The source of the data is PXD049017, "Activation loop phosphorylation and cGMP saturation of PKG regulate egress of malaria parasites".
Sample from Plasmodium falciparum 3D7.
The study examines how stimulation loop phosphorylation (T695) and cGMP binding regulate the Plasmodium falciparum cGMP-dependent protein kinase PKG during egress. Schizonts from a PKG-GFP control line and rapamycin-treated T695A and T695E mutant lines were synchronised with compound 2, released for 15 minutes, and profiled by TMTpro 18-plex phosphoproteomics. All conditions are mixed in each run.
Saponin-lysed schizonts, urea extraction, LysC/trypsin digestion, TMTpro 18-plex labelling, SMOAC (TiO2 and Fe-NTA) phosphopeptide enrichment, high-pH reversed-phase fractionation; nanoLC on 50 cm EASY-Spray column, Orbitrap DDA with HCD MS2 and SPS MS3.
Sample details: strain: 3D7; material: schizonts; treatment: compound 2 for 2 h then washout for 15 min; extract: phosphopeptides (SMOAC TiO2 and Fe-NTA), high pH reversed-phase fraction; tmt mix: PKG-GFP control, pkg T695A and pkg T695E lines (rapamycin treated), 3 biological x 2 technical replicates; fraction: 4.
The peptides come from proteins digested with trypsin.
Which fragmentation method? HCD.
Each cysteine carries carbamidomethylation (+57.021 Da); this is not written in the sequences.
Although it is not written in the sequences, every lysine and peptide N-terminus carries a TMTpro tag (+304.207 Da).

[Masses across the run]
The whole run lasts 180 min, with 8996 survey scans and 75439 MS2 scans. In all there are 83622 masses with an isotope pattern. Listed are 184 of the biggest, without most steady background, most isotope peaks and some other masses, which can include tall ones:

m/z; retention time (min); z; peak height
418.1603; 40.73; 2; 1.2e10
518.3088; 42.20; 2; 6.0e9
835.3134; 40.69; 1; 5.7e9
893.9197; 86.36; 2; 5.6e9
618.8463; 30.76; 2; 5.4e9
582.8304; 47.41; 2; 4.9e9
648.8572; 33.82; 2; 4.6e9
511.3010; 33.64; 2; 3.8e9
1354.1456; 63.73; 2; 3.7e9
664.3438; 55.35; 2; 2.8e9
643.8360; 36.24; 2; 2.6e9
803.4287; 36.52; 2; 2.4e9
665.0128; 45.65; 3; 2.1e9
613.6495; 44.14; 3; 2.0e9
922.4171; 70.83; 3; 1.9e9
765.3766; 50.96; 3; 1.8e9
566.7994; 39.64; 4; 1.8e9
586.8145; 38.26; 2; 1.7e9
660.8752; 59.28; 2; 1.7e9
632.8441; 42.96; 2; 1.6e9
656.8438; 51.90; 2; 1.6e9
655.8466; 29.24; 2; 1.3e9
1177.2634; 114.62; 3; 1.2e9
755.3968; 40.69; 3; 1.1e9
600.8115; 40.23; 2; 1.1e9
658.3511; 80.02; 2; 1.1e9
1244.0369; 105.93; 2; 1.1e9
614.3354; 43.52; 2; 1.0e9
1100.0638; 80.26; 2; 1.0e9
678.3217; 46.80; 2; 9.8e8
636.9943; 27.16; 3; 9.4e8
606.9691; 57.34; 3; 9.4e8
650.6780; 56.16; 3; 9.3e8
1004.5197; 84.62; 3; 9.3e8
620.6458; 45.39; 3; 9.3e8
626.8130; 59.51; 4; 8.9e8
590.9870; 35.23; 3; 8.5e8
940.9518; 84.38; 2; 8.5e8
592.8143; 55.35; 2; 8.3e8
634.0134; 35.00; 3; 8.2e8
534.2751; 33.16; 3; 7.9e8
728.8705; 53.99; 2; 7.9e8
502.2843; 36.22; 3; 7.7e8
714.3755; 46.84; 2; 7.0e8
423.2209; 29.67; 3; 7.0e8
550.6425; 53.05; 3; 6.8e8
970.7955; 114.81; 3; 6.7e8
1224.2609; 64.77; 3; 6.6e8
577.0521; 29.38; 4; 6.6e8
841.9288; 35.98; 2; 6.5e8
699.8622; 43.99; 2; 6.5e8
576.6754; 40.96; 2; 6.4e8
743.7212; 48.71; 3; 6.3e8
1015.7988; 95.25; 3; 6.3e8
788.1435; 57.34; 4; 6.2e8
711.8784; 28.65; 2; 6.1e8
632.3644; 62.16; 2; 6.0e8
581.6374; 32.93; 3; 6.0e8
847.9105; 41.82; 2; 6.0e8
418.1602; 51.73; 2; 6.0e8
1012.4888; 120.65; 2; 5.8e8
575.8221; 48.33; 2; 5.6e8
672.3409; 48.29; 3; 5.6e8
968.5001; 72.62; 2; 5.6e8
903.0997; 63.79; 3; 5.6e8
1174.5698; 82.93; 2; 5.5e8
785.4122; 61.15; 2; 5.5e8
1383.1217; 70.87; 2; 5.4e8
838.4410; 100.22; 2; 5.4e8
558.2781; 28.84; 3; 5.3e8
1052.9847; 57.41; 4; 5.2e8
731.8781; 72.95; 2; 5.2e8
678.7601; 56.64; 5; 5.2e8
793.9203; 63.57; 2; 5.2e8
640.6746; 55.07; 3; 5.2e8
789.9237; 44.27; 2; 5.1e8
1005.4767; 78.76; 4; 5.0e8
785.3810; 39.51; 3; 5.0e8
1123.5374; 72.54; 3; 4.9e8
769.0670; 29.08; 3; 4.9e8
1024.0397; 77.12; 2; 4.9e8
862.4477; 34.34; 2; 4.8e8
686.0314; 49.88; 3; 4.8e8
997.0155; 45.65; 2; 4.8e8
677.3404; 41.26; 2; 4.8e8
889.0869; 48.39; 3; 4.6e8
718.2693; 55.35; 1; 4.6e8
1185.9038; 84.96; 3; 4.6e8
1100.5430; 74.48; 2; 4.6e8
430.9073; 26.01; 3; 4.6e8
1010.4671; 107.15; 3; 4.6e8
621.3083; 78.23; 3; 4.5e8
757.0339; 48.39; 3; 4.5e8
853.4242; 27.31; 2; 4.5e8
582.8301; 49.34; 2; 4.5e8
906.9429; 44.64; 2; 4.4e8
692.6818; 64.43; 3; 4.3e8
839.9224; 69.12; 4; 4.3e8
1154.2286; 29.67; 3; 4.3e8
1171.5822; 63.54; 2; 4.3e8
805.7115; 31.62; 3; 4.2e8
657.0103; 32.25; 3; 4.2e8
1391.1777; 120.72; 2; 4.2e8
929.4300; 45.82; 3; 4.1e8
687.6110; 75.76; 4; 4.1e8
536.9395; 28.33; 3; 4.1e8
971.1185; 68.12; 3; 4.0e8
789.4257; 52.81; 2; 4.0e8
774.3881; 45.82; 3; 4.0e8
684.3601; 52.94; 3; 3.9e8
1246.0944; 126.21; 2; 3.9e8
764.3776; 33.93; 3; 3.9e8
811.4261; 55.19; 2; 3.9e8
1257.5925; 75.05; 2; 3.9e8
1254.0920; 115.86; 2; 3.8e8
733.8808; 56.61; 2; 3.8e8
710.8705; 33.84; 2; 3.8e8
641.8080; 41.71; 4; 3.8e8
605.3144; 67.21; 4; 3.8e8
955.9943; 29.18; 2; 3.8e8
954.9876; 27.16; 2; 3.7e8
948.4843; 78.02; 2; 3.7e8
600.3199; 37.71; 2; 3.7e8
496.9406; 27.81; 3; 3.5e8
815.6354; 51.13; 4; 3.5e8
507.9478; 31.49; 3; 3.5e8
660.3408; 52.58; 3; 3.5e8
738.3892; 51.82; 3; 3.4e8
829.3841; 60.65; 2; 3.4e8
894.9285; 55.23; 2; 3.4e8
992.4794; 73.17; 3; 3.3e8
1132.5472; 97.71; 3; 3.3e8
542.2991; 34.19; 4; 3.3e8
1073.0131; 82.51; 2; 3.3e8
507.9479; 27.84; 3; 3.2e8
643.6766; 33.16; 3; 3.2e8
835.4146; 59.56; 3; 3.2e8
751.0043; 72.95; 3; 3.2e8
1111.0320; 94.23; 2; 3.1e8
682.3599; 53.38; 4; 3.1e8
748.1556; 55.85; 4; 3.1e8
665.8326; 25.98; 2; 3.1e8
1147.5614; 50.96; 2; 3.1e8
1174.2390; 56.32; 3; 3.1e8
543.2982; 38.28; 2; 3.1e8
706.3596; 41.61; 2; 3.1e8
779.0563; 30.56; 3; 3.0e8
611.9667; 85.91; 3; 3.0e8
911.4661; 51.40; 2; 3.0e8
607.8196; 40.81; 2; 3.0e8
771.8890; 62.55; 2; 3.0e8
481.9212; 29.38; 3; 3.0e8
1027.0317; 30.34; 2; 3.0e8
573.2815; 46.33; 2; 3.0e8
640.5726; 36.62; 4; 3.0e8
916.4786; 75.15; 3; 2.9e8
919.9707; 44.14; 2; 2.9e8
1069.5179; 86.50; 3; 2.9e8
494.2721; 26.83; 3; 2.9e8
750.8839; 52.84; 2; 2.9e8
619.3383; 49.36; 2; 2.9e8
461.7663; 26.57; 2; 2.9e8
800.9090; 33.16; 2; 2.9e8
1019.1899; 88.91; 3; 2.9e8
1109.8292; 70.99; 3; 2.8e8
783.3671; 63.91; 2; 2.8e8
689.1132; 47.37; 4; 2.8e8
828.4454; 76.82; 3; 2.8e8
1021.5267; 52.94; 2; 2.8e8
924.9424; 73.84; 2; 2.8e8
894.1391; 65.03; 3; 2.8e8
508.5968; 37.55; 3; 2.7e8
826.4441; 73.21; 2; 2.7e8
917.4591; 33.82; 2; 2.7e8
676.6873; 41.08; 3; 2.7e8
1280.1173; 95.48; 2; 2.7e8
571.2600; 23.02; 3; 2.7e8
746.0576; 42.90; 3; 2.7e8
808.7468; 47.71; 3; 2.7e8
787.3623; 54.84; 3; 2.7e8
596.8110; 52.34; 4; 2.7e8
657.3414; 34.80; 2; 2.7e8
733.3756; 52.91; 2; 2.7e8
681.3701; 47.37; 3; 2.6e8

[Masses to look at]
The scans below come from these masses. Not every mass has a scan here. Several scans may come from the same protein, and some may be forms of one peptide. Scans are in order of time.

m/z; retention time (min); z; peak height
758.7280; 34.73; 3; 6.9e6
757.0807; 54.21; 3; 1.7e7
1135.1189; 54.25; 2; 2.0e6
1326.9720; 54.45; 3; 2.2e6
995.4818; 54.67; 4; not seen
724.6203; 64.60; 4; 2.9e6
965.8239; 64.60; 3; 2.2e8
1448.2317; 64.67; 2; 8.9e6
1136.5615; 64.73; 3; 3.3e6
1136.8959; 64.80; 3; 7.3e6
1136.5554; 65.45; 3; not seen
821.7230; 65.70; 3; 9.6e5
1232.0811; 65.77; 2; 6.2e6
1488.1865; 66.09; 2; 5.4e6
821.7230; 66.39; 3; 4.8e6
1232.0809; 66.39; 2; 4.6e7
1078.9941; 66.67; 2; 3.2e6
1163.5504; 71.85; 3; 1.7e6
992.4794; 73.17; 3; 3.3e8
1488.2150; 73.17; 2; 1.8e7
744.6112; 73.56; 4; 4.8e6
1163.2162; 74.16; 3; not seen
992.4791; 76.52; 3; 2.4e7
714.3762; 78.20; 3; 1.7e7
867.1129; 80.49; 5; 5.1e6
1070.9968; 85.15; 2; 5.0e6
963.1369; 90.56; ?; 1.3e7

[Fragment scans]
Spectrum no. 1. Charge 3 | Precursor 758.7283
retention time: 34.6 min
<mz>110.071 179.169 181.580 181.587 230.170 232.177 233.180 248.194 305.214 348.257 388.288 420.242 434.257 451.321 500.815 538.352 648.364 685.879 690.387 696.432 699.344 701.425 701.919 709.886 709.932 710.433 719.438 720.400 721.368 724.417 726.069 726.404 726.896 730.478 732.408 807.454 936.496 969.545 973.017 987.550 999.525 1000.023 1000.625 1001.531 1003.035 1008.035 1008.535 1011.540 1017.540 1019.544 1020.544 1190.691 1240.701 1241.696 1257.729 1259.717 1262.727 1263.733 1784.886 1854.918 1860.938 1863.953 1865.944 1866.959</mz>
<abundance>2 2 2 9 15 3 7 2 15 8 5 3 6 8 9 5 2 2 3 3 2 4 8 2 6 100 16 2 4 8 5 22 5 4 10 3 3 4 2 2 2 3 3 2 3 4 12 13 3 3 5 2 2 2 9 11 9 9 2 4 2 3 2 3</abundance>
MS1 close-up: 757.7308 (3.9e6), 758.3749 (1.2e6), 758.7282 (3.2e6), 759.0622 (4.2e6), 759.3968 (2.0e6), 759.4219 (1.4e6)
Labelled peaks: {"y1": 451.32, "y2": 538.35, "y4": 724.42, "b1": 434.26, "b4": 721.37, "b6": 1240.70, "y5-H3PO4": 807.45, "y6-H3PO4": 936.50, "b8-H3PO4^2": 726.90, "prec-H3PO4^3": 726.07, "cleaved tag": 305.21, "b6+i": 1241.70}
Shortlist: {"ETGESKET(+79.97)GESK": 0.85}

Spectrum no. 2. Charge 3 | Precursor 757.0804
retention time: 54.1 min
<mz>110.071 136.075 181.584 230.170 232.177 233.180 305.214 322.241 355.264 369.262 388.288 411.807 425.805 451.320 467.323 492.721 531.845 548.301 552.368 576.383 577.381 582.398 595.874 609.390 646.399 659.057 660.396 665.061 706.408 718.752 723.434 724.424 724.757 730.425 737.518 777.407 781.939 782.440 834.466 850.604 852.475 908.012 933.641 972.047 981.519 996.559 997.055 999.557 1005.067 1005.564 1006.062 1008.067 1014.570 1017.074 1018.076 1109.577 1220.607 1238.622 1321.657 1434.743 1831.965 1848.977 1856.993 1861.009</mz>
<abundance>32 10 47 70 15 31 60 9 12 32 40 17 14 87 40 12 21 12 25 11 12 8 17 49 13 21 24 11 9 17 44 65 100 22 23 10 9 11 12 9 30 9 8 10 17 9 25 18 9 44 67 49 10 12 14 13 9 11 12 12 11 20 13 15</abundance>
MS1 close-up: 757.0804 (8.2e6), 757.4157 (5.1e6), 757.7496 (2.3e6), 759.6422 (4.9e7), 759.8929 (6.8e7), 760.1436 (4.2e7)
Labelled peaks: {"y1": 451.32, "y2": 552.37, "y3": 609.39, "y4": 723.43, "y5": 852.48, "y6": 981.52, "y7": 1109.58, "y8": 1238.62, "b1": 737.52, "b1^2": 369.26, "b2": 850.60, "b2^2": 425.81, "y4-NH3": 706.41, "y5-H2O": 834.47, "y8-H2O": 1220.61, "y9-H3PO4": 1321.66, "y10-H3PO4": 1434.74, "b3-H3PO4": 933.64, "b3-H3PO4^2": 467.32, "b4-H3PO4^2": 531.85, "b5-H3PO4^2": 595.87, "b6-H3PO4^2": 660.40, "b8-H3PO4^2": 781.94, "prec-H3PO4^3": 724.42, "cleaved tag": 305.21, "prec-H3PO4^3+i": 724.76, "b8-H3PO4^2+i": 782.44}
Shortlist: {"KLT(+79.97)EQEENGTK": 0.99}

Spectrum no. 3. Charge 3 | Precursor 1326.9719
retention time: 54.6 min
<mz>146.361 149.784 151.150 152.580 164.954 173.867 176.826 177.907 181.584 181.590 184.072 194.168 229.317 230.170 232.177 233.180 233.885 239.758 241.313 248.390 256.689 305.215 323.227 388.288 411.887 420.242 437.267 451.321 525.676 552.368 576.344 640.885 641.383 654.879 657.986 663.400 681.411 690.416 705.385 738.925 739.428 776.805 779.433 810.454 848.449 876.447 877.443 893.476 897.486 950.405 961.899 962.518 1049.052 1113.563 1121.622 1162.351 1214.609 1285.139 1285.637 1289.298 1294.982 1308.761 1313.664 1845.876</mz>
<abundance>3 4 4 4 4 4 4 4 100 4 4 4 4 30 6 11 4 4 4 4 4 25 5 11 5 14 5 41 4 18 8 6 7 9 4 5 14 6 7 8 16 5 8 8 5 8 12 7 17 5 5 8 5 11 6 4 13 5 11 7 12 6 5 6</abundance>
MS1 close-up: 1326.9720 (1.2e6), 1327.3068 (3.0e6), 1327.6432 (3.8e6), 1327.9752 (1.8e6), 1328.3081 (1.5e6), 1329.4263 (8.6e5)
Labelled peaks: {"y1": 451.32, "y2": 552.37, "y3": 681.41, "y4": 810.45, "y5": 897.49, "y7": 1113.56, "y8": 1214.61, "b1": 420.24, "b2": 576.34, "b3": 705.39, "b5": 876.45, "b6": 1308.76, "b6^2": 654.88, "y3-H2O": 663.40, "b8-H3PO4^2": 738.93, "cleaved tag": 305.22}
Shortlist: {"DREGNKVS(+79.97)GPYENSENSNVTSESEETK": 0.85, "DREGNKVSGPYENSENS(+79.97)NVTSESEETK": 0.05, "DREGNKVSGPYENS(+79.97)ENSNVTSESEETK": 0.05}

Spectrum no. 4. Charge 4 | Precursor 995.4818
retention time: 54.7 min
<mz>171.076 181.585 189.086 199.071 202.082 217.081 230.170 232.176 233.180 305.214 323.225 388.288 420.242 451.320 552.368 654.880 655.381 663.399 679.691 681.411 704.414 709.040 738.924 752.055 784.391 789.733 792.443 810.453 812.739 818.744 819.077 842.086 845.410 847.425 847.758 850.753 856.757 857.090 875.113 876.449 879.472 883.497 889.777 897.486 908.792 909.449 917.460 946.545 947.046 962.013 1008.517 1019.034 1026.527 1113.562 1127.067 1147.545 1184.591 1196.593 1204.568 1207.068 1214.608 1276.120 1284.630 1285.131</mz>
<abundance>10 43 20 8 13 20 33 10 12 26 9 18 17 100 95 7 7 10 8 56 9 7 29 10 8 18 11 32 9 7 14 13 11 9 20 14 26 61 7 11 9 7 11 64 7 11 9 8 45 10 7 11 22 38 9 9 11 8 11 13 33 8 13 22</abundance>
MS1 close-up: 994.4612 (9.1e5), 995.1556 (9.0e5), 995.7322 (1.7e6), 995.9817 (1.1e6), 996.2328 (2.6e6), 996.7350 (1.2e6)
The same neutral mass as scan 3, at another charge and at about the same time. The peaks in common include that scan's b6^2, y1, y2, y3, y4, y5, y7 and y8.
Labelled peaks: {"y1": 451.32, "y2": 552.37, "y3": 681.41, "y4": 810.45, "y5": 897.49, "y6": 1026.53, "y7": 1113.56, "y8": 1214.61, "b1": 420.24, "b5": 876.45, "b6^2": 654.88, "b7^2": 704.41, "y3-H2O": 663.40, "y4-H2O": 792.44, "y5-H2O": 879.47, "y6-H2O": 1008.52, "y8-H2O": 1196.59, "b8-H3PO4^2": 738.92, "b12-H3PO4^2": 962.01, "b13-H3PO4^2": 1019.03, "b15-H3PO4^2": 1127.07, "b18-H3PO4^2": 1284.63, "TS-H2O internal": 171.08, "TS internal": 189.09, "SE-H2O internal": 199.07, "NS internal": 202.08, "SE internal": 217.08, "cleaved tag": 305.21, "b6^2+i": 655.38, "b18-H3PO4^2+i": 1285.13}
Shortlist: {"DREGNKVS(+79.97)GPYENSENSNVTSESEETK": 0.99}

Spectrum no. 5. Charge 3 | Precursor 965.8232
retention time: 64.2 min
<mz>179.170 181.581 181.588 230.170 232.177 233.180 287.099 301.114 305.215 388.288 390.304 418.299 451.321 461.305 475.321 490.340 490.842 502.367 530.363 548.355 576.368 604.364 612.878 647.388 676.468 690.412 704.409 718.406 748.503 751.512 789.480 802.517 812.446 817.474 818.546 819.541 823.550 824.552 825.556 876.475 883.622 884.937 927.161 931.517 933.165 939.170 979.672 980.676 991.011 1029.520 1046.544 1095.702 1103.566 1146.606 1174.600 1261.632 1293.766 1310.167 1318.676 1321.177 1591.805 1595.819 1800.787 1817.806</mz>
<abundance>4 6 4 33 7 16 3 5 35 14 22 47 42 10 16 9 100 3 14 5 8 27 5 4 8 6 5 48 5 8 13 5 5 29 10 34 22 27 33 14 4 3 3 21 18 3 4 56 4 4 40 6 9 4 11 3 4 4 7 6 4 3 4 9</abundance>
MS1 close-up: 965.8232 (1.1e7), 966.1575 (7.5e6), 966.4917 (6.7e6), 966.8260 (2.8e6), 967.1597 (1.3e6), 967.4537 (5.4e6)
Labelled peaks: {"y1": 451.32, "y2": 883.62, "y3": 980.68, "y3^2": 490.84, "y4": 1095.70, "y4^2": 548.36, "y5^2": 612.88, "b1": 418.30, "b2": 475.32, "b3": 604.36, "b4": 718.41, "b5": 817.47, "b6": 931.52, "b7": 1046.54, "b8": 1103.57, "b9": 1174.60, "b10": 1261.63, "y6-H3PO4": 1293.77, "y6-H3PO4^2": 647.39, "y7-H3PO4^2": 704.41, "y9-H3PO4^2": 812.45, "y11-H3PO4^2": 876.48, "y13-H3PO4^2": 991.01, "b7-NH3": 1029.52, "b15-H3PO4": 1817.81, "a1": 390.30, "a3": 576.37, "a4": 690.41, "a5": 789.48, "a9": 1146.61, "prec-H3PO4^3": 933.17, "NDG internal": 287.10, "GEN internal": 301.11, "PK-CO internal": 502.37, "PK internal": 530.36, "cleaved tag": 305.22}
Shortlist: {"LGENVNDGASENS(+79.97)EDPKK": 0.99}

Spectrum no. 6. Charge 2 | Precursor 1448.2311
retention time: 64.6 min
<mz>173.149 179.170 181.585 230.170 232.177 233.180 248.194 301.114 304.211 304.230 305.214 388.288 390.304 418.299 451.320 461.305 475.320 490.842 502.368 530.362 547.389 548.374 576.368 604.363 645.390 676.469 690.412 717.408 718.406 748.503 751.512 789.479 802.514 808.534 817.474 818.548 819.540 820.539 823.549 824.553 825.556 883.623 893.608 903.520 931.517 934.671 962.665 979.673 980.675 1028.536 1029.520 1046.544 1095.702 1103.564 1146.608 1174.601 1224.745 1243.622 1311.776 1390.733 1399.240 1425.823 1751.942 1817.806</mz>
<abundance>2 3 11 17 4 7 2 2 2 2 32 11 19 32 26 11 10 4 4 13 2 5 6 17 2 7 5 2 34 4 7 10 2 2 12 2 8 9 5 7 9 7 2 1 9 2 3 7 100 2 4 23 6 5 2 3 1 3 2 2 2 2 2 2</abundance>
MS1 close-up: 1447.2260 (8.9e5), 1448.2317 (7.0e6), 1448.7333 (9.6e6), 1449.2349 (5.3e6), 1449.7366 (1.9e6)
Same neutral mass as scan 5, in a different charge state and at about the same time. A modification may sit on another residue here, which would move the fragments between the two sites. The peaks in common include scan 5's b6, b7, b8, b9, y1, y2, y3 and y4.
Labelled peaks: {"y1": 451.32, "y2": 883.62, "y3": 980.68, "y4": 1095.70, "y5": 1224.75, "y6": 1311.78, "y7": 1425.82, "b1": 418.30, "b2": 475.32, "b3": 604.36, "b4": 718.41, "b5": 817.47, "b6": 931.52, "b7": 1046.54, "b8": 1103.56, "b9": 1174.60, "y3-H2O": 962.67, "y11-H3PO4": 1751.94, "b7-H2O": 1028.54, "b7-NH3": 1029.52, "b10-H3PO4": 1243.62, "b15-H3PO4": 1817.81, "a1": 390.30, "a3": 576.37, "a4": 690.41, "a5": 789.48, "a6": 903.52, "a9": 1146.61, "prec-H3PO4^2": 1399.24, "GEN internal": 301.11, "PK-CO internal": 502.37, "PK internal": 530.36, "DPK internal": 645.39, "cleaved tag": 305.21}
Shortlist: {"LGENVNDGAS(+79.97)ENSEDPKK": 0.99}

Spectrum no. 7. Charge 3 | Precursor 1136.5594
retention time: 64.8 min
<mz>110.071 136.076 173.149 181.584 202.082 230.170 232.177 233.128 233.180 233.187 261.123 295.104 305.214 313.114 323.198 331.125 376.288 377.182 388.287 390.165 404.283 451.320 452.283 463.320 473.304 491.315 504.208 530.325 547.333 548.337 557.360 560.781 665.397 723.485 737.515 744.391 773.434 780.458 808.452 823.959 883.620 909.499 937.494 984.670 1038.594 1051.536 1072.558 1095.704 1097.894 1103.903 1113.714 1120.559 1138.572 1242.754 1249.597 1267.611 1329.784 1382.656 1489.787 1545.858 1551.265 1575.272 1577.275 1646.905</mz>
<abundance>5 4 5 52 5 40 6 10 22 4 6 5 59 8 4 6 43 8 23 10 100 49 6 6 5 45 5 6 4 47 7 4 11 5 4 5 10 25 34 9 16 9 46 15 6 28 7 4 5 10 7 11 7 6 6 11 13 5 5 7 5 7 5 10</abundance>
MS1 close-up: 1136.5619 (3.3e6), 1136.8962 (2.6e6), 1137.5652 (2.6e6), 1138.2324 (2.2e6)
Labelled peaks: {"y1": 451.32, "y2": 883.62, "y3": 984.67, "y4": 1113.71, "y4^2": 557.36, "y5": 1242.75, "y6": 1329.78, "y6^2": 665.40, "y8": 1545.86, "y8^2": 773.43, "y9": 1646.91, "y9^2": 823.96, "b1": 404.28, "b2": 491.32, "b3": 548.34, "b5": 808.45, "b6": 937.49, "b7": 1051.54, "b8": 1138.57, "b9": 1267.61, "y4-H2O": 1095.70, "b2-H2O": 473.30, "b3-H2O": 530.33, "b8-H2O": 1120.56, "b9-H2O": 1249.60, "a1": 376.29, "a2": 463.32, "a5": 780.46, "a6": 909.50, "prec-H3PO4^3": 1103.90, "NS internal": 202.08, "PY-CO internal": 233.13, "PY internal": 261.12, "ENS-H2O internal": 313.11, "ENS internal": 331.13, "PYE internal": 390.17, "PYEN internal": 504.21, "Imm-Y": 136.08, "cleaved tag": 305.21}
Shortlist: {"VSGPYENSENS(+79.97)NVTSESEETKK": 0.95}

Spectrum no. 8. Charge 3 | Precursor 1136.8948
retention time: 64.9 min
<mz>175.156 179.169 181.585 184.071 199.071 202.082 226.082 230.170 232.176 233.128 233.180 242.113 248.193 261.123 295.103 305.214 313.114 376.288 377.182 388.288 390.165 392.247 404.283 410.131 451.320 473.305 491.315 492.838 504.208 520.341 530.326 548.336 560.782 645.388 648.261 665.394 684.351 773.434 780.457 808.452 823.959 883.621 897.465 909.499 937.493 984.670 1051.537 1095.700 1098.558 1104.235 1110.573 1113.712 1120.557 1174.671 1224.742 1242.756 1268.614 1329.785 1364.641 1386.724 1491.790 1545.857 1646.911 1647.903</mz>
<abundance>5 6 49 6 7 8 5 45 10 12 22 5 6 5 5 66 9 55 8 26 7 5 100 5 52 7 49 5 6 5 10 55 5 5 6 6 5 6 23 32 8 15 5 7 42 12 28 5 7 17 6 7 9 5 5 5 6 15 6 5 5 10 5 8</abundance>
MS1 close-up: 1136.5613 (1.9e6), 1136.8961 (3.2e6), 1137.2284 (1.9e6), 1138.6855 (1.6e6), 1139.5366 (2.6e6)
Labelled peaks: {"y1": 451.32, "y2": 883.62, "y3": 984.67, "y3^2": 492.84, "y4": 1113.71, "y5": 1242.76, "y6": 1329.79, "y6^2": 665.39, "y8": 1545.86, "y8^2": 773.43, "y9": 1646.91, "y9^2": 823.96, "b1": 404.28, "b2": 491.32, "b3": 548.34, "b4": 645.39, "b5": 808.45, "b6": 937.49, "b7": 1051.54, "y4-H2O": 1095.70, "y5-H2O": 1224.74, "b2-H2O": 473.31, "b3-H2O": 530.33, "b8-H3PO4": 1120.56, "a1": 376.29, "a3": 520.34, "a5": 780.46, "a6": 909.50, "NS-H2O internal": 184.07, "NS internal": 202.08, "PY-CO internal": 233.13, "SGP internal": 242.11, "PY internal": 261.12, "PYE internal": 390.17, "PYEN internal": 504.21, "cleaved tag": 305.21, "y9+i": 1647.90}
Shortlist: {"VSGPYENS(+79.97)ENSNVTSESEETKK with an M+1 precursor": 0.70, "VSGPYENSENS(+79.97)NVTSESEETKK with an M+1 precursor": 0.20, "VSGPYENS(+79.97)EN(+0.98)SNVTSESEETKK": 0.05}

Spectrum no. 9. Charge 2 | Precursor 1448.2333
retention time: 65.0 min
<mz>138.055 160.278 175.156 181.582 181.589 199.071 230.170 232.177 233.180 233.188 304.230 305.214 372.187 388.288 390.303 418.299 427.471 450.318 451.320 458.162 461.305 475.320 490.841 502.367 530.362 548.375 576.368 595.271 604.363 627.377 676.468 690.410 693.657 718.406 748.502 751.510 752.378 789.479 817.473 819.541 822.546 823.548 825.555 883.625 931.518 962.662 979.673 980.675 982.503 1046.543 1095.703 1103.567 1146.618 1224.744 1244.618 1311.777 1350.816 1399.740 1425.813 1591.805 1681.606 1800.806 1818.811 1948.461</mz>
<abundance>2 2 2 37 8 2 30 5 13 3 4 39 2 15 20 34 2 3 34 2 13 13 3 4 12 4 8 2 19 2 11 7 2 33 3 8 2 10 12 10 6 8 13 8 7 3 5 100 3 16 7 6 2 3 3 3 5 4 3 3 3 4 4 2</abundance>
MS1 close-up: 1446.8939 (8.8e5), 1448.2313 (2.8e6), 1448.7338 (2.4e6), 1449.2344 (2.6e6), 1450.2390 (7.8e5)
The same neutral mass as scan 5, at another charge. A modification may sit on another residue here, which would move the fragments between the two sites. Recurring here: scan 5's b5, b6, b7, b8, y1, y2, y3 and y4.
Labelled peaks: {"y1": 451.32, "y2": 883.63, "y3": 980.68, "y4": 1095.70, "y5": 1224.74, "y6": 1311.78, "y7": 1425.81, "b1": 418.30, "b2": 475.32, "b3": 604.36, "b4": 718.41, "b5": 817.47, "b6": 931.52, "b7": 1046.54, "b8": 1103.57, "y3-H2O": 962.66, "a1": 390.30, "a3": 576.37, "a4": 690.41, "a5": 789.48, "PK-CO internal": 502.37, "PK internal": 530.36, "cleaved tag": 305.21}
Shortlist: {"LGENVNDGAS(+79.97)ENSEDPKK": 0.98}

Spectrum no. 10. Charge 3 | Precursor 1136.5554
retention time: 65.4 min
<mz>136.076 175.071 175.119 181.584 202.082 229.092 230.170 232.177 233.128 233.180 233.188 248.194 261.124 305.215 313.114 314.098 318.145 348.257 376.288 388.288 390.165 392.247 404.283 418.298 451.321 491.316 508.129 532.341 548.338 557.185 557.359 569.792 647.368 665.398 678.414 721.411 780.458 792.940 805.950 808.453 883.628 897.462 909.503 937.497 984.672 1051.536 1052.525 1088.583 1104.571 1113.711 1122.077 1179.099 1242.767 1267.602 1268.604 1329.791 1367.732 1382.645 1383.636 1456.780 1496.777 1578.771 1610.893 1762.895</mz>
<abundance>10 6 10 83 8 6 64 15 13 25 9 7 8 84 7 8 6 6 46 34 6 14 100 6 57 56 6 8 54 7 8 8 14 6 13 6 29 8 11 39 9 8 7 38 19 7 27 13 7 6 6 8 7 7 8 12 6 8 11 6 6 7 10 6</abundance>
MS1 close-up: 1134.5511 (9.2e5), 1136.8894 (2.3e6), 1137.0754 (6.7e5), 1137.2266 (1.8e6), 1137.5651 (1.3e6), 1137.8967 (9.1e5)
Labelled peaks: {"y1": 451.32, "y2": 883.63, "y3": 984.67, "y4": 1113.71, "y4^2": 557.36, "y5": 1242.77, "y6": 1329.79, "y6^2": 665.40, "b1": 404.28, "b2": 491.32, "b3": 548.34, "b5": 808.45, "b6": 937.50, "b7": 1051.54, "y7-NH3^2": 721.41, "a1": 376.29, "a5": 780.46, "a6": 909.50, "NS internal": 202.08, "PY-CO internal": 233.13, "PY internal": 261.12, "GPY internal": 318.15, "PYE internal": 390.17, "Imm-Y": 136.08, "cleaved tag": 305.22}
Shortlist: {"VSGPYENSENS(+79.97)NVTSESEETKK": 0.35, "VSGPYENSENSNVTS(+79.97)ESEETKK": 0.35, "VSGPYENSENSNVT(+79.97)SESEETKK": 0.20, "VSGPYENS(+79.97)ENSNVTSESEETKK": 0.05}

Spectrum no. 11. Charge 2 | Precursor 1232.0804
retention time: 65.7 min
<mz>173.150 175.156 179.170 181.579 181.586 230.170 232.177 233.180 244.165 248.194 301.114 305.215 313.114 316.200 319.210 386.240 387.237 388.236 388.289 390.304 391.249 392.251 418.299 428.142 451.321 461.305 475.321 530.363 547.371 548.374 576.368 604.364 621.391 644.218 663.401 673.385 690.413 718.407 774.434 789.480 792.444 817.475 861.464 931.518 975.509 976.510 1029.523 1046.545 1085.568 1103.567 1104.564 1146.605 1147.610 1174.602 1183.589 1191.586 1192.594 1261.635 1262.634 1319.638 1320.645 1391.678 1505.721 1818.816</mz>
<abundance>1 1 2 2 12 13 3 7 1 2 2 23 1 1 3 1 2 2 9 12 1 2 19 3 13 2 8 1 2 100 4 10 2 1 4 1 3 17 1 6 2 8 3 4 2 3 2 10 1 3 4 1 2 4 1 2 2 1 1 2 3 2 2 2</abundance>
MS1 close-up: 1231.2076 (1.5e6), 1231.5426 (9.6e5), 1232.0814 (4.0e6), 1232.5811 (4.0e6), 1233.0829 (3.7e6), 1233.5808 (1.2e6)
Against scan 6, this peptide measures about 432.30 Da lighter. Shared peaks include that scan's b3, b4, b5, b6, b7, b8, b9 and y1. Shifted by that mass: that scan's y3 to 548.37 (y2 here), y4 to 663.40 (y3 here), y5 to 792.44 (y4 here).
Labelled peaks: {"y1": 451.32, "y2": 548.37, "y3": 663.40, "y4": 792.44, "b1": 418.30, "b2": 475.32, "b3": 604.36, "b4": 718.41, "b5": 817.48, "b6": 931.52, "b7": 1046.55, "b8": 1103.57, "b9": 1174.60, "b10": 1261.64, "y2-H2O": 530.36, "y4-H2O": 774.43, "y5-H3PO4": 861.46, "y6-H3PO4": 975.51, "y8-H3PO4": 1191.59, "y10-H3PO4": 1319.64, "b7-NH3": 1029.52, "a1": 390.30, "a3": 576.37, "a4": 690.41, "a5": 789.48, "a9": 1146.61, "GEN internal": 301.11, "cleaved tag": 305.22, "y6-H3PO4+i": 976.51, "b8+i": 1104.56, "a9+i": 1147.61, "y8-H3PO4+i": 1192.59, "b10+i": 1262.63, "y10-H3PO4+i": 1320.65}
Shortlist: {"LGENVNDGASENS(+79.97)EDPK": 0.99}

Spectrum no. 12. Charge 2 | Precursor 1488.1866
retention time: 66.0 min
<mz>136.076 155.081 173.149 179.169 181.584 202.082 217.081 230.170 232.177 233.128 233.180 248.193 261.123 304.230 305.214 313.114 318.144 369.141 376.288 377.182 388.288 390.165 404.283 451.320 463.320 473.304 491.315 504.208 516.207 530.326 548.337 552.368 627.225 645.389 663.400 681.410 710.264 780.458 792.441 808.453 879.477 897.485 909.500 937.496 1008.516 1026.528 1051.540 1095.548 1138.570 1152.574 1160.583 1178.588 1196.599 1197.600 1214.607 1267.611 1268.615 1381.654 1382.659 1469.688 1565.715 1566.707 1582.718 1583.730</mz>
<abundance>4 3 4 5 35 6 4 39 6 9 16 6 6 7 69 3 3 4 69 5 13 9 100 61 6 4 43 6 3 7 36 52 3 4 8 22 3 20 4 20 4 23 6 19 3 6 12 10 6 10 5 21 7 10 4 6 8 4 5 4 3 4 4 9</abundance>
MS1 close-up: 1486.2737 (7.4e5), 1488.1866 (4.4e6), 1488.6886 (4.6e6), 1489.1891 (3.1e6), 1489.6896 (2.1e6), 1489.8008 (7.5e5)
Relative to scan 7, this peptide measures about 432.30 Da lighter. Shared peaks include that scan's b2, b3, b5, b6, b7, b8, b9 and y1. Shifted by that mass: scan 7's y3 to 552.37 (y2 here), y4 to 681.41 (y3 here), y6 to 897.49 (y5 here).
Labelled peaks: {"y1": 451.32, "y2": 552.37, "y3": 681.41, "y5": 897.49, "y6": 1026.53, "b1": 404.28, "b2": 491.32, "b3": 548.34, "b4": 645.39, "b5": 808.45, "b6": 937.50, "b7": 1051.54, "b8": 1138.57, "b9": 1267.61, "b10": 1381.65, "b12": 1582.72, "y3-H2O": 663.40, "y4-H2O": 792.44, "y5-H2O": 879.48, "y6-H2O": 1008.52, "y7-H3PO4": 1095.55, "y8-H3PO4": 1196.60, "b2-H2O": 473.30, "b3-H2O": 530.33, "b12-NH3": 1565.72, "a1": 376.29, "a2": 463.32, "a5": 780.46, "a6": 909.50, "GP internal": 155.08, "NS internal": 202.08, "SE internal": 217.08, "PY-CO internal": 233.13, "PY internal": 261.12, "GPY internal": 318.14, "PYE internal": 390.17, "PYEN internal": 504.21, "Imm-Y": 136.08, "cleaved tag": 305.21, "y8-H3PO4+i": 1197.60, "b9+i": 1268.62, "b10+i": 1382.66, "b12-NH3+i": 1566.71}
Shortlist: {"VSGPYENSENSNVTS(+79.97)ESEETK": 0.85, "VSGPYENSENSNVT(+79.97)SESEETK": 0.05, "VSGPYENSENS(+79.97)NVTSESEETK": 0.05}

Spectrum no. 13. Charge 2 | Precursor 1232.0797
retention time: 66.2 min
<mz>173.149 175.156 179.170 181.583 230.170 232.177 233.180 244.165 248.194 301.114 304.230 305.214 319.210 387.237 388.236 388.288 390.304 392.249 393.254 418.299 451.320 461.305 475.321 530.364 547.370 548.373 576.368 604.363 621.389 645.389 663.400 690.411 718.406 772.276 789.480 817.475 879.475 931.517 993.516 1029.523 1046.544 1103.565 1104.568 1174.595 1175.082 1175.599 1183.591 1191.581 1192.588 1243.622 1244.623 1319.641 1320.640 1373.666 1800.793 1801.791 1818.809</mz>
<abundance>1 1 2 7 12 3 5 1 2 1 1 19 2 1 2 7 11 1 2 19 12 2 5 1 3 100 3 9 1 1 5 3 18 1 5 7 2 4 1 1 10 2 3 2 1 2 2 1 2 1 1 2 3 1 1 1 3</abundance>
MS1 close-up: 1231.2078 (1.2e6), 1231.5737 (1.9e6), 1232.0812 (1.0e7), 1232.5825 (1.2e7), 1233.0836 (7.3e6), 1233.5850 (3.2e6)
The same precursor as scan 11. A modification may sit on another residue here, which would move the fragments between the two sites. Shared peaks include that scan's b5, b6, b7, b8, b9, y1, y2 and y3.
Labelled peaks: {"y1": 451.32, "y2": 548.37, "y3": 663.40, "y5": 879.48, "y6": 993.52, "b1": 418.30, "b2": 475.32, "b3": 604.36, "b4": 718.41, "b5": 817.48, "b6": 931.52, "b7": 1046.54, "b8": 1103.57, "b9": 1174.60, "y2-H2O": 530.36, "y3-H2O": 645.39, "y8-H3PO4": 1191.58, "y10-H3PO4": 1319.64, "b7-NH3": 1029.52, "b10-H3PO4": 1243.62, "a1": 390.30, "a3": 576.37, "a4": 690.41, "a5": 789.48, "GEN internal": 301.11, "cleaved tag": 305.21, "b8+i": 1104.57, "b9+i": 1175.60, "b10-H3PO4+i": 1244.62, "y10-H3PO4+i": 1320.64}
Shortlist: {"LGENVNDGAS(+79.97)ENSEDPK": 0.99}

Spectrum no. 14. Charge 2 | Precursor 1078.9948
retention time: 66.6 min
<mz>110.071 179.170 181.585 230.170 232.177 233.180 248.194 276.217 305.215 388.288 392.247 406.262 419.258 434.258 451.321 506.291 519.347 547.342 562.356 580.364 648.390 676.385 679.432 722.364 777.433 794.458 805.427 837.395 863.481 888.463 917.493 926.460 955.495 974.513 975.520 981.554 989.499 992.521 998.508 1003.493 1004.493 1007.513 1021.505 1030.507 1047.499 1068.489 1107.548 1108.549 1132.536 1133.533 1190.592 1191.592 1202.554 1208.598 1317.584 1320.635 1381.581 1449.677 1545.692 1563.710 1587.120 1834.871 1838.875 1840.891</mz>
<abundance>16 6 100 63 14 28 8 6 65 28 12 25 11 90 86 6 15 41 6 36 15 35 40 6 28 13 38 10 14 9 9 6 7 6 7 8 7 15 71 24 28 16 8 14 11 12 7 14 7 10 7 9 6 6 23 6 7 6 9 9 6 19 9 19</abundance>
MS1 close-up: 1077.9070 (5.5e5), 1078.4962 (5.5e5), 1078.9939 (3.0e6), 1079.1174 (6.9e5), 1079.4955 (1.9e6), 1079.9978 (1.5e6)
Labelled peaks: {"y1": 451.32, "y2": 580.36, "y3": 679.43, "y4": 794.46, "b1": 434.26, "b2": 547.34, "b3": 676.39, "b4": 805.43, "y2-H2O": 562.36, "y4-NH3": 777.43, "y5-H3PO4": 863.48, "y6-H3PO4": 992.52, "y7-H3PO4": 1107.55, "b5-CH4SO": 888.46, "b6-CH4SO": 1003.49, "b7-CH4SO": 1132.54, "a1": 406.26, "a2": 519.35, "a3": 648.39, "cleaved tag": 305.22, "b6-CH4SO+i": 1004.49, "b7-CH4SO+i": 1133.53}
Shortlist: {"ELEEM(+15.99)DES(+79.97)DVEK": 0.99}

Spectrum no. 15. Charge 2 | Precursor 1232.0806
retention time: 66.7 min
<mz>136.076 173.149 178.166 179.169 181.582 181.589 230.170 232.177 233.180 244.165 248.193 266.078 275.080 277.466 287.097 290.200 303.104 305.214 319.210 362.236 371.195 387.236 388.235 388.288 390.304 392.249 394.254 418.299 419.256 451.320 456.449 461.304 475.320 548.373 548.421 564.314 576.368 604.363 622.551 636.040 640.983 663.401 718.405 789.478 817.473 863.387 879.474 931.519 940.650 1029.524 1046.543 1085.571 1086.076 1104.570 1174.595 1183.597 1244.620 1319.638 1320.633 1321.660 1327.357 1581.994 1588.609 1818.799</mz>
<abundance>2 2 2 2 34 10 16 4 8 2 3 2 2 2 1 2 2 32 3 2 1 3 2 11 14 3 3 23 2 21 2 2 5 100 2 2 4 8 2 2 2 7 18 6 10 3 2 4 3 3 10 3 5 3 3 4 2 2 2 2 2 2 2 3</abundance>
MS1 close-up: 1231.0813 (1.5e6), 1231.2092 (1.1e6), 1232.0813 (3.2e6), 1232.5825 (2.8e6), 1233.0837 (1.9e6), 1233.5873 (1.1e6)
The same precursor as scan 11. A modification may sit on another residue here, which would move the fragments between the two sites. The peaks in common include that scan's b4, b5, b6, b7, b9, y1, y2 and y3.
Labelled peaks: {"y1": 451.32, "y2": 548.37, "y3": 663.40, "y5": 879.47, "b1": 418.30, "b2": 475.32, "b3": 604.36, "b4": 718.41, "b5": 817.47, "b6": 931.52, "b7": 1046.54, "b9": 1174.60, "y10-H3PO4": 1319.64, "b7-NH3": 1029.52, "a1": 390.30, "a3": 576.37, "a5": 789.48, "NDG internal": 287.10, "cleaved tag": 305.21, "y10-H3PO4+i": 1320.63}
Shortlist: {"LGENVNDGAS(+79.97)ENSEDPK": 0.95}

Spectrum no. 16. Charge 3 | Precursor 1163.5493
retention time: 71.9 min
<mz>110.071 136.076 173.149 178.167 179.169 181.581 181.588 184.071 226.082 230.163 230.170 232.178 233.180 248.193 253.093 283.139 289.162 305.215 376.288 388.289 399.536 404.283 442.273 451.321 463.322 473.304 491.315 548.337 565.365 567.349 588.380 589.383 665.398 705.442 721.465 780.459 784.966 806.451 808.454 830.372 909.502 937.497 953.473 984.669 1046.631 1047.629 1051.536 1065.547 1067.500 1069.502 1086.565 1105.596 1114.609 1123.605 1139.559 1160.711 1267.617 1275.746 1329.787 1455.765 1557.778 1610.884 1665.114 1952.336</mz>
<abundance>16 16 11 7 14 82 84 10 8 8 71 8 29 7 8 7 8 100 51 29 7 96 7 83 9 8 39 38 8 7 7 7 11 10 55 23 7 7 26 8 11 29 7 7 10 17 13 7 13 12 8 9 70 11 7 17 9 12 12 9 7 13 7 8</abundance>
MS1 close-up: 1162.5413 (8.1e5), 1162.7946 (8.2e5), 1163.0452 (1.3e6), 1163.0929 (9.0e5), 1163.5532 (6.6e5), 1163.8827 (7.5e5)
Labelled peaks: {"y1": 451.32, "y3": 984.67, "y6": 1329.79, "y6^2": 665.40, "b1": 404.28, "b2": 491.32, "b3": 548.34, "b5": 808.45, "b6": 937.50, "b7": 1051.54, "b9": 1267.62, "b2-H2O": 473.30, "a1": 376.29, "a2": 463.32, "a5": 780.46, "a6": 909.50, "Imm-Y": 136.08, "cleaved tag": 305.22}
Shortlist: {"VSGPYENSENS(+79.97)NVTS(+79.97)ESEETKK with an M+1 precursor": 0.25, "VSGPYENSENS(+79.97)NVT(+79.97)SESEETKK with an M+1 precursor": 0.15, "VSGPYENSENSNVT(+79.97)S(+79.97)ESEETKK with an M+1 precursor": 0.15, "VSGPYENS(+79.97)ENS(+79.97)NVTSESEETKK with an M+1 precursor": 0.10}

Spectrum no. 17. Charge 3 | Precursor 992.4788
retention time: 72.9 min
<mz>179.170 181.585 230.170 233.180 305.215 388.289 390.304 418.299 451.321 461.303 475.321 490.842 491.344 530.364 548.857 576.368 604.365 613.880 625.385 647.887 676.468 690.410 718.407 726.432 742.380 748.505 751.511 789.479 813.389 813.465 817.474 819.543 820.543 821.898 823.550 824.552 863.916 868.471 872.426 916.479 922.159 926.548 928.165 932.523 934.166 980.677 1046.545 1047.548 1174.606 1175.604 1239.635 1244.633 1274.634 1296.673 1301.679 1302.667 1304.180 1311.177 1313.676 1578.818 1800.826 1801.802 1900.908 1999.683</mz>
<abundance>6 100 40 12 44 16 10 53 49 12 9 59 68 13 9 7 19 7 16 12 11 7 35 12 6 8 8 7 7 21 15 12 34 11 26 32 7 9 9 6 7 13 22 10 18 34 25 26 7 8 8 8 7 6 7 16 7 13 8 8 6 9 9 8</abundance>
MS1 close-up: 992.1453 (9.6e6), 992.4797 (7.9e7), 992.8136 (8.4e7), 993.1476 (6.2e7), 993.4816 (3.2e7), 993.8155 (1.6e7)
Against scan 9, the neutral mass is about 79.96 Da heavier. The peaks in common include that scan's b1, b2, b3, b4, b5, b7, y1 and y3.
Labelled peaks: {"y1": 451.32, "y3": 980.68, "y3^2": 490.84, "b1": 418.30, "b2": 475.32, "b3": 604.37, "b4": 718.41, "b5": 817.47, "b7": 1046.55, "b9": 1174.61, "a1": 390.30, "a3": 576.37, "a4": 690.41, "a5": 789.48, "cleaved tag": 305.22, "y3^2+i": 491.34, "b7+i": 1047.55, "b9+i": 1175.60}
Shortlist: {"LGENVNDGAS(+79.97)ENS(+79.97)EDPKK": 0.99}

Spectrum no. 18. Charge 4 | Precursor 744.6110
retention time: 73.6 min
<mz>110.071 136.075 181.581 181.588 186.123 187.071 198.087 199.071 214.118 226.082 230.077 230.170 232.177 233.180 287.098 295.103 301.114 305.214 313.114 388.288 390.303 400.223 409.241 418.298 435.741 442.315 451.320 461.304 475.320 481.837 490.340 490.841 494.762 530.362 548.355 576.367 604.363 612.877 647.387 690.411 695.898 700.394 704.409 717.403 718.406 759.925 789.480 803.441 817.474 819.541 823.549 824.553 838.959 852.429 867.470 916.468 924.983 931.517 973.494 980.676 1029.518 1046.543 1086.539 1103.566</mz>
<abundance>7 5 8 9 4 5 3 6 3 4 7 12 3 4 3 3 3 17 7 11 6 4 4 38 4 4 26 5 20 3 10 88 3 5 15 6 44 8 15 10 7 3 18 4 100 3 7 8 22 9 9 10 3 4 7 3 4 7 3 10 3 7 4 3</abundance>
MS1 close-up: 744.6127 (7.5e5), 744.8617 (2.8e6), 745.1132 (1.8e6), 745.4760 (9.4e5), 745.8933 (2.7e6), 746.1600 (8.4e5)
Same neutral mass as scan 17, at another charge. Recurring here: that scan's b2, b3, b4, b5, b7, y1, y3 and y3^2.
Labelled peaks: {"y1": 451.32, "y2^2": 442.32, "y3": 980.68, "y3^2": 490.84, "y4^2": 548.36, "y5^2": 612.88, "b1": 418.30, "b2": 475.32, "b3": 604.36, "b4": 718.41, "b5": 817.47, "b6": 931.52, "b7": 1046.54, "b8": 1103.57, "y6-H3PO4^2": 647.39, "y7-H3PO4^2": 704.41, "y9-H3PO4^2": 852.43, "b4-H2O": 700.39, "b7-NH3": 1029.52, "b8-NH3": 1086.54, "a1": 390.30, "a3": 576.37, "a4": 690.41, "a5": 789.48, "NV-CO internal": 186.12, "GE internal": 187.07, "NV internal": 214.12, "ND internal": 230.08, "NDG internal": 287.10, "GEN internal": 301.11, "PK internal": 530.36, "cleaved tag": 305.21}
Shortlist: {"LGENVNDGAS(+79.97)ENS(+79.97)EDPKK": 0.99}

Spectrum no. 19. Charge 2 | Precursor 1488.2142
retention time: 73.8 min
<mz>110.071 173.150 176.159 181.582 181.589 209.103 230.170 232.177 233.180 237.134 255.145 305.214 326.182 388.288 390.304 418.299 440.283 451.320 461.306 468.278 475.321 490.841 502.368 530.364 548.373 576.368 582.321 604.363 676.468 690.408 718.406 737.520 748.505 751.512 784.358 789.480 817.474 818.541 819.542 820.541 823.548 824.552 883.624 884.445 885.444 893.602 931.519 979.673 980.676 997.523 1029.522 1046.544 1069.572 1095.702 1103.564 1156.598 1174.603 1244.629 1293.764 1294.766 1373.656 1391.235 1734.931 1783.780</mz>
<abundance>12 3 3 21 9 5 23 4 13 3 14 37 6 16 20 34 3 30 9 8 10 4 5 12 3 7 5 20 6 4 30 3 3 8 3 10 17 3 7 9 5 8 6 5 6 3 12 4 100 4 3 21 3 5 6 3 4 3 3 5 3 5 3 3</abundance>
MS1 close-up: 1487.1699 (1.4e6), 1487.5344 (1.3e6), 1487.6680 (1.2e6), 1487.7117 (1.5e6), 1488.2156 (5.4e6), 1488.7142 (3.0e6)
The same neutral mass as scan 17, at another charge. Recurring here: that scan's b2, b3, b4, b5, b7, b9, y1 and y3.
Labelled peaks: {"y1": 451.32, "y2": 883.62, "y3": 980.68, "y4": 1095.70, "b1": 418.30, "b2": 475.32, "b3": 604.36, "b4": 718.41, "b5": 817.47, "b6": 931.52, "b7": 1046.54, "b8": 1103.56, "b9": 1174.60, "y6-H3PO4": 1293.76, "b7-NH3": 1029.52, "b9-H2O": 1156.60, "a1": 390.30, "a3": 576.37, "a4": 690.41, "a5": 789.48, "PK-CO internal": 502.37, "PK internal": 530.36, "cleaved tag": 305.21}
Shortlist: {"LGENVNDGAS(+79.97)ENS(+79.97)EDPKK": 0.99}
Likely also present: YNTSNLASSSTTESSVSGLNTNEAHV, 2+, precursor 1487.71. Ions: y2 255.15, y3 326.18, b2 582.32, y7 784.36, b5 884.45, b6 997.52

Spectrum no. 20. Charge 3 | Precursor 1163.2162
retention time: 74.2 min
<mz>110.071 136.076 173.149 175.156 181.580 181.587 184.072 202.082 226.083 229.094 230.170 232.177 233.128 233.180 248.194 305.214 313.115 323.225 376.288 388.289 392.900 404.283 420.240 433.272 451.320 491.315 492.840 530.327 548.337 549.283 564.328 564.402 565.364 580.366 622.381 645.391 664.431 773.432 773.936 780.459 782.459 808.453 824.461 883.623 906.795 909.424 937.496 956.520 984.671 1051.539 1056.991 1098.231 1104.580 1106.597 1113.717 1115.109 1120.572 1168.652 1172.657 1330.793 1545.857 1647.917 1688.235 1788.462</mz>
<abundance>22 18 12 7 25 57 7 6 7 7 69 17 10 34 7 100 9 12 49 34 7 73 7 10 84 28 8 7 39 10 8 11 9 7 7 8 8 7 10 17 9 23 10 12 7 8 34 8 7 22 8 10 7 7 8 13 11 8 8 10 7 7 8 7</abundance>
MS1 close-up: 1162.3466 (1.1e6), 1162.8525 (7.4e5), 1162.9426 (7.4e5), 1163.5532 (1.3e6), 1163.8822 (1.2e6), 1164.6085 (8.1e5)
Labelled peaks: {"y1": 451.32, "y2": 883.62, "y3": 984.67, "y3^2": 492.84, "y4": 1113.72, "y8": 1545.86, "y8^2": 773.43, "b1": 404.28, "b2": 491.32, "b3": 548.34, "b4": 645.39, "b5": 808.45, "b6": 937.50, "b7": 1051.54, "b3-H2O": 530.33, "a1": 376.29, "a5": 780.46, "Imm-Y": 136.08, "cleaved tag": 305.21, "y8^2+i": 773.94}
Shortlist: {"VSGPYENS(+79.97)ENS(+79.97)NVTSESEETKK": 0.45, "VSGPYENS(+79.97)ENSNVT(+79.97)SESEETKK": 0.25, "VSGPYENSENS(+79.97)NVT(+79.97)SESEETKK": 0.25}

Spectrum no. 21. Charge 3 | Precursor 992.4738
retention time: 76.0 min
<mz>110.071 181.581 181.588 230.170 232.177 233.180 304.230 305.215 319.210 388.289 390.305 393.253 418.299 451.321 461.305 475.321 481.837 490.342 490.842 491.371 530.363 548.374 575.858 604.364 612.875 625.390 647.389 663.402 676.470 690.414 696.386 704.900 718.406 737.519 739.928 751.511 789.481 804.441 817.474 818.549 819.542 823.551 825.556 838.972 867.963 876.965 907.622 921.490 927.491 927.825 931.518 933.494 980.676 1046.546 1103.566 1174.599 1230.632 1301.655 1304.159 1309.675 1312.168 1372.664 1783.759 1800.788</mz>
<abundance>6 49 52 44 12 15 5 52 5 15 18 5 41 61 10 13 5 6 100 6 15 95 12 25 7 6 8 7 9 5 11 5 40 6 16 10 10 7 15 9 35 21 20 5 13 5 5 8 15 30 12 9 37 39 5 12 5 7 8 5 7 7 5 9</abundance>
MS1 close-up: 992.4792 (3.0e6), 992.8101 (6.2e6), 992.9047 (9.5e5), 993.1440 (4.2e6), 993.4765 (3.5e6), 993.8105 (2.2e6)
Same neutral mass as scan 19, in a different charge state, but 2 min later. The peaks in common include that scan's b4, b5, b6, b7, b8, b9, y1 and y3.
Labelled peaks: {"y1": 451.32, "y3": 980.68, "y3^2": 490.84, "y5^2": 612.88, "b1": 418.30, "b2": 475.32, "b3": 604.36, "b4": 718.41, "b5": 817.47, "b6": 931.52, "b7": 1046.55, "b8": 1103.57, "b9": 1174.60, "y6-H3PO4^2": 647.39, "b11-H3PO4": 1372.66, "a1": 390.31, "a4": 690.41, "a5": 789.48, "cleaved tag": 305.22}
Shortlist: {"LGENVNDGAS(+79.97)ENS(+79.97)EDPKK": 0.90}

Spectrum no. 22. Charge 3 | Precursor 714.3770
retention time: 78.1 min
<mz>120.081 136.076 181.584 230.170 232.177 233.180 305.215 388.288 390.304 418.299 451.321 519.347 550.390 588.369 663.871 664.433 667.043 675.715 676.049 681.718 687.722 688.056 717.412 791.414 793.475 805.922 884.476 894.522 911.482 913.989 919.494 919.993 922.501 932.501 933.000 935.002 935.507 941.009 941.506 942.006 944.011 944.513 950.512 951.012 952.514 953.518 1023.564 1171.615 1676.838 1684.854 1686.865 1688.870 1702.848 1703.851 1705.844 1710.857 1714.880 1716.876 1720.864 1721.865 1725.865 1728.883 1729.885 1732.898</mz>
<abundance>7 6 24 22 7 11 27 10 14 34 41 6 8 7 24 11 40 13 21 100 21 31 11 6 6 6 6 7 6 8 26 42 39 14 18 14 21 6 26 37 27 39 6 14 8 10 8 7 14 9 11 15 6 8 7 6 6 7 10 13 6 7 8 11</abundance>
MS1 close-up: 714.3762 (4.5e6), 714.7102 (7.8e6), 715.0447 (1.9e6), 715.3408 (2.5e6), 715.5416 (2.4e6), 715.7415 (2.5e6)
Labelled peaks: {"y1": 451.32, "y2": 550.39, "y3": 664.43, "y4": 793.48, "y5": 894.52, "y6": 1023.56, "y8^2": 663.87, "b1": 418.30, "b2": 519.35, "b3-H3PO4": 588.37, "b4-H3PO4": 717.41, "a1": 390.30, "prec-H3PO4^3": 681.72, "Imm-F": 120.08, "cleaved tag": 305.22}
Shortlist: {"ITS(+79.97)EFRETENVK": 0.98}

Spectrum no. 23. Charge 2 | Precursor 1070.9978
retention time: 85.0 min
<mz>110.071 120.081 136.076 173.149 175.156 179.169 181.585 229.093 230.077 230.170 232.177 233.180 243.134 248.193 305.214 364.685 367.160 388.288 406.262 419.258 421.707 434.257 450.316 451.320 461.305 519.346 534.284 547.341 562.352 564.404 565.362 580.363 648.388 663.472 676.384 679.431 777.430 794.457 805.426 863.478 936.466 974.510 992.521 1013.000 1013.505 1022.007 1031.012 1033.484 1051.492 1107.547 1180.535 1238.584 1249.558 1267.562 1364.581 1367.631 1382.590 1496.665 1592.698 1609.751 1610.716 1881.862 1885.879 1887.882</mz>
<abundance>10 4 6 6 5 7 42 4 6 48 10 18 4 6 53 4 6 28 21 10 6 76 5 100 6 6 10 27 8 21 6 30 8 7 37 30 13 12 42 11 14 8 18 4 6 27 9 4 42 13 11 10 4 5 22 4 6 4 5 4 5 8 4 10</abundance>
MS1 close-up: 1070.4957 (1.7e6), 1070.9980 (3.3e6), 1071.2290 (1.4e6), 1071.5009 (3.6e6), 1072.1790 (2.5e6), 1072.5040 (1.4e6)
Relative to scan 14, the neutral mass is about 15.99 Da lighter. Shared peaks include scan 14's b1, b2, b3, b4, y1, y2, y3 and y4.
Labelled peaks: {"y1": 451.32, "y2": 580.36, "y3": 679.43, "y4": 794.46, "b1": 434.26, "b2": 547.34, "b3": 676.38, "b4": 805.43, "b5": 936.47, "b6": 1051.49, "b7": 1180.54, "y2-H2O": 562.35, "y4-NH3": 777.43, "y5-H3PO4": 863.48, "y6-H3PO4": 992.52, "y7-H3PO4": 1107.55, "y8-H3PO4": 1238.58, "y9-H3PO4": 1367.63, "y10-H3PO4": 1496.67, "y11-H3PO4": 1609.75, "b6-H2O": 1033.48, "b8-H3PO4": 1249.56, "b9-H3PO4": 1364.58, "b11-H3PO4": 1592.70, "a1": 406.26, "a2": 519.35, "a3": 648.39, "prec-H3PO4^2": 1022.01, "LE internal": 243.13, "cleaved tag": 305.21}
Shortlist: {"ELEEMDES(+79.97)DVEK": 0.99}

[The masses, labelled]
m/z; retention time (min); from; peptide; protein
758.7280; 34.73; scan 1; ETGESKET(+79.97)GESK; Mature parasite-infected erythrocyte surface antigen (Q8I492)
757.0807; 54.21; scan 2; KLT(+79.97)EQEENGTK; Mature parasite-infected erythrocyte surface antigen (Q8I492)
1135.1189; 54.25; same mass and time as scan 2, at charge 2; KLT(+79.97)EQEENGTK; Mature parasite-infected erythrocyte surface antigen (Q8I492)
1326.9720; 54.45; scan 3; DREGNKVS(+79.97)GPYENSENSNVTSESEETK (site uncertain); Mature parasite-infected erythrocyte surface antigen (Q8I492)
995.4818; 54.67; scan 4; DREGNKVS(+79.97)GPYENSENSNVTSESEETK; Mature parasite-infected erythrocyte surface antigen (Q8I492)
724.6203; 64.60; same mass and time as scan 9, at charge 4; LGENVNDGAS(+79.97)ENSEDPKK; Mature parasite-infected erythrocyte surface antigen (Q8I492)
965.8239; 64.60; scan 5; LGENVNDGASENS(+79.97)EDPKK; Mature parasite-infected erythrocyte surface antigen (Q8I492)
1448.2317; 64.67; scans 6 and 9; LGENVNDGAS(+79.97)ENSEDPKK; Mature parasite-infected erythrocyte surface antigen (Q8I492)
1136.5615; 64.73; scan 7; VSGPYENSENS(+79.97)NVTSESEETKK; Mature parasite-infected erythrocyte surface antigen (Q8I492)
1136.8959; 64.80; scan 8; VSGPYENS(+79.97)ENSNVTSESEETKK with an M+1 precursor (modification uncertain); Mature parasite-infected erythrocyte surface antigen (Q8I492)
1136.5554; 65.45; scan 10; VSGPYENSENS(+79.97)NVTSESEETKK (site uncertain); Mature parasite-infected erythrocyte surface antigen (Q8I492)
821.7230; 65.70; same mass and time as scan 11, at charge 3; LGENVNDGASENS(+79.97)EDPK; Mature parasite-infected erythrocyte surface antigen (Q8I492)
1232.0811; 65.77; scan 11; LGENVNDGASENS(+79.97)EDPK; Mature parasite-infected erythrocyte surface antigen (Q8I492)
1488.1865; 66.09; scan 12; VSGPYENSENSNVTS(+79.97)ESEETK (site uncertain); Mature parasite-infected erythrocyte surface antigen (Q8I492)
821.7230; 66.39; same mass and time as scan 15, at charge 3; LGENVNDGAS(+79.97)ENSEDPK; Mature parasite-infected erythrocyte surface antigen (Q8I492)
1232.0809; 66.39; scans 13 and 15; LGENVNDGAS(+79.97)ENSEDPK; Mature parasite-infected erythrocyte surface antigen (Q8I492)
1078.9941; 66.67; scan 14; ELEEM(+15.99)DES(+79.97)DVEK; Mature parasite-infected erythrocyte surface antigen (Q8I492)
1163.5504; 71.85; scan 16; VSGPYENSENS(+79.97)NVTS(+79.97)ESEETKK with an M+1 precursor (only a guess); Mature parasite-infected erythrocyte surface antigen (Q8I492), if the peptide is right
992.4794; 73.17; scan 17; LGENVNDGAS(+79.97)ENS(+79.97)EDPKK; Mature parasite-infected erythrocyte surface antigen (Q8I492)
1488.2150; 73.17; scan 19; LGENVNDGAS(+79.97)ENS(+79.97)EDPKK; Mature parasite-infected erythrocyte surface antigen (Q8I492)
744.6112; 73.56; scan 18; LGENVNDGAS(+79.97)ENS(+79.97)EDPKK; Mature parasite-infected erythrocyte surface antigen (Q8I492)
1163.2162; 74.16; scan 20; VSGPYENS(+79.97)ENS(+79.97)NVTSESEETKK (site uncertain); Mature parasite-infected erythrocyte surface antigen (Q8I492)
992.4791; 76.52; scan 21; LGENVNDGAS(+79.97)ENS(+79.97)EDPKK; Mature parasite-infected erythrocyte surface antigen (Q8I492)
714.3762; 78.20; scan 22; ITS(+79.97)EFRETENVK; Mature parasite-infected erythrocyte surface antigen (Q8I492)
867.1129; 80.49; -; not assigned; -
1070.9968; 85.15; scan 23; ELEEMDES(+79.97)DVEK; Mature parasite-infected erythrocyte surface antigen (Q8I492)
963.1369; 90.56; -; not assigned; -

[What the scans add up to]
- Scans 1, 2, 3, 4, 5, 6, 7, 8, 9, 10, 11, 12, 13, 14, 15, 17, 18, 19, 20, 21, 22 and 23: 9 peptides of Mature parasite-infected erythrocyte surface antigen (PF3D7_0500800, Q8I492). These scans cover residues 170-181, 221-232, 317-328, 335-362 and 374-401 of its 1434 residues. Scan 16 may belong here too.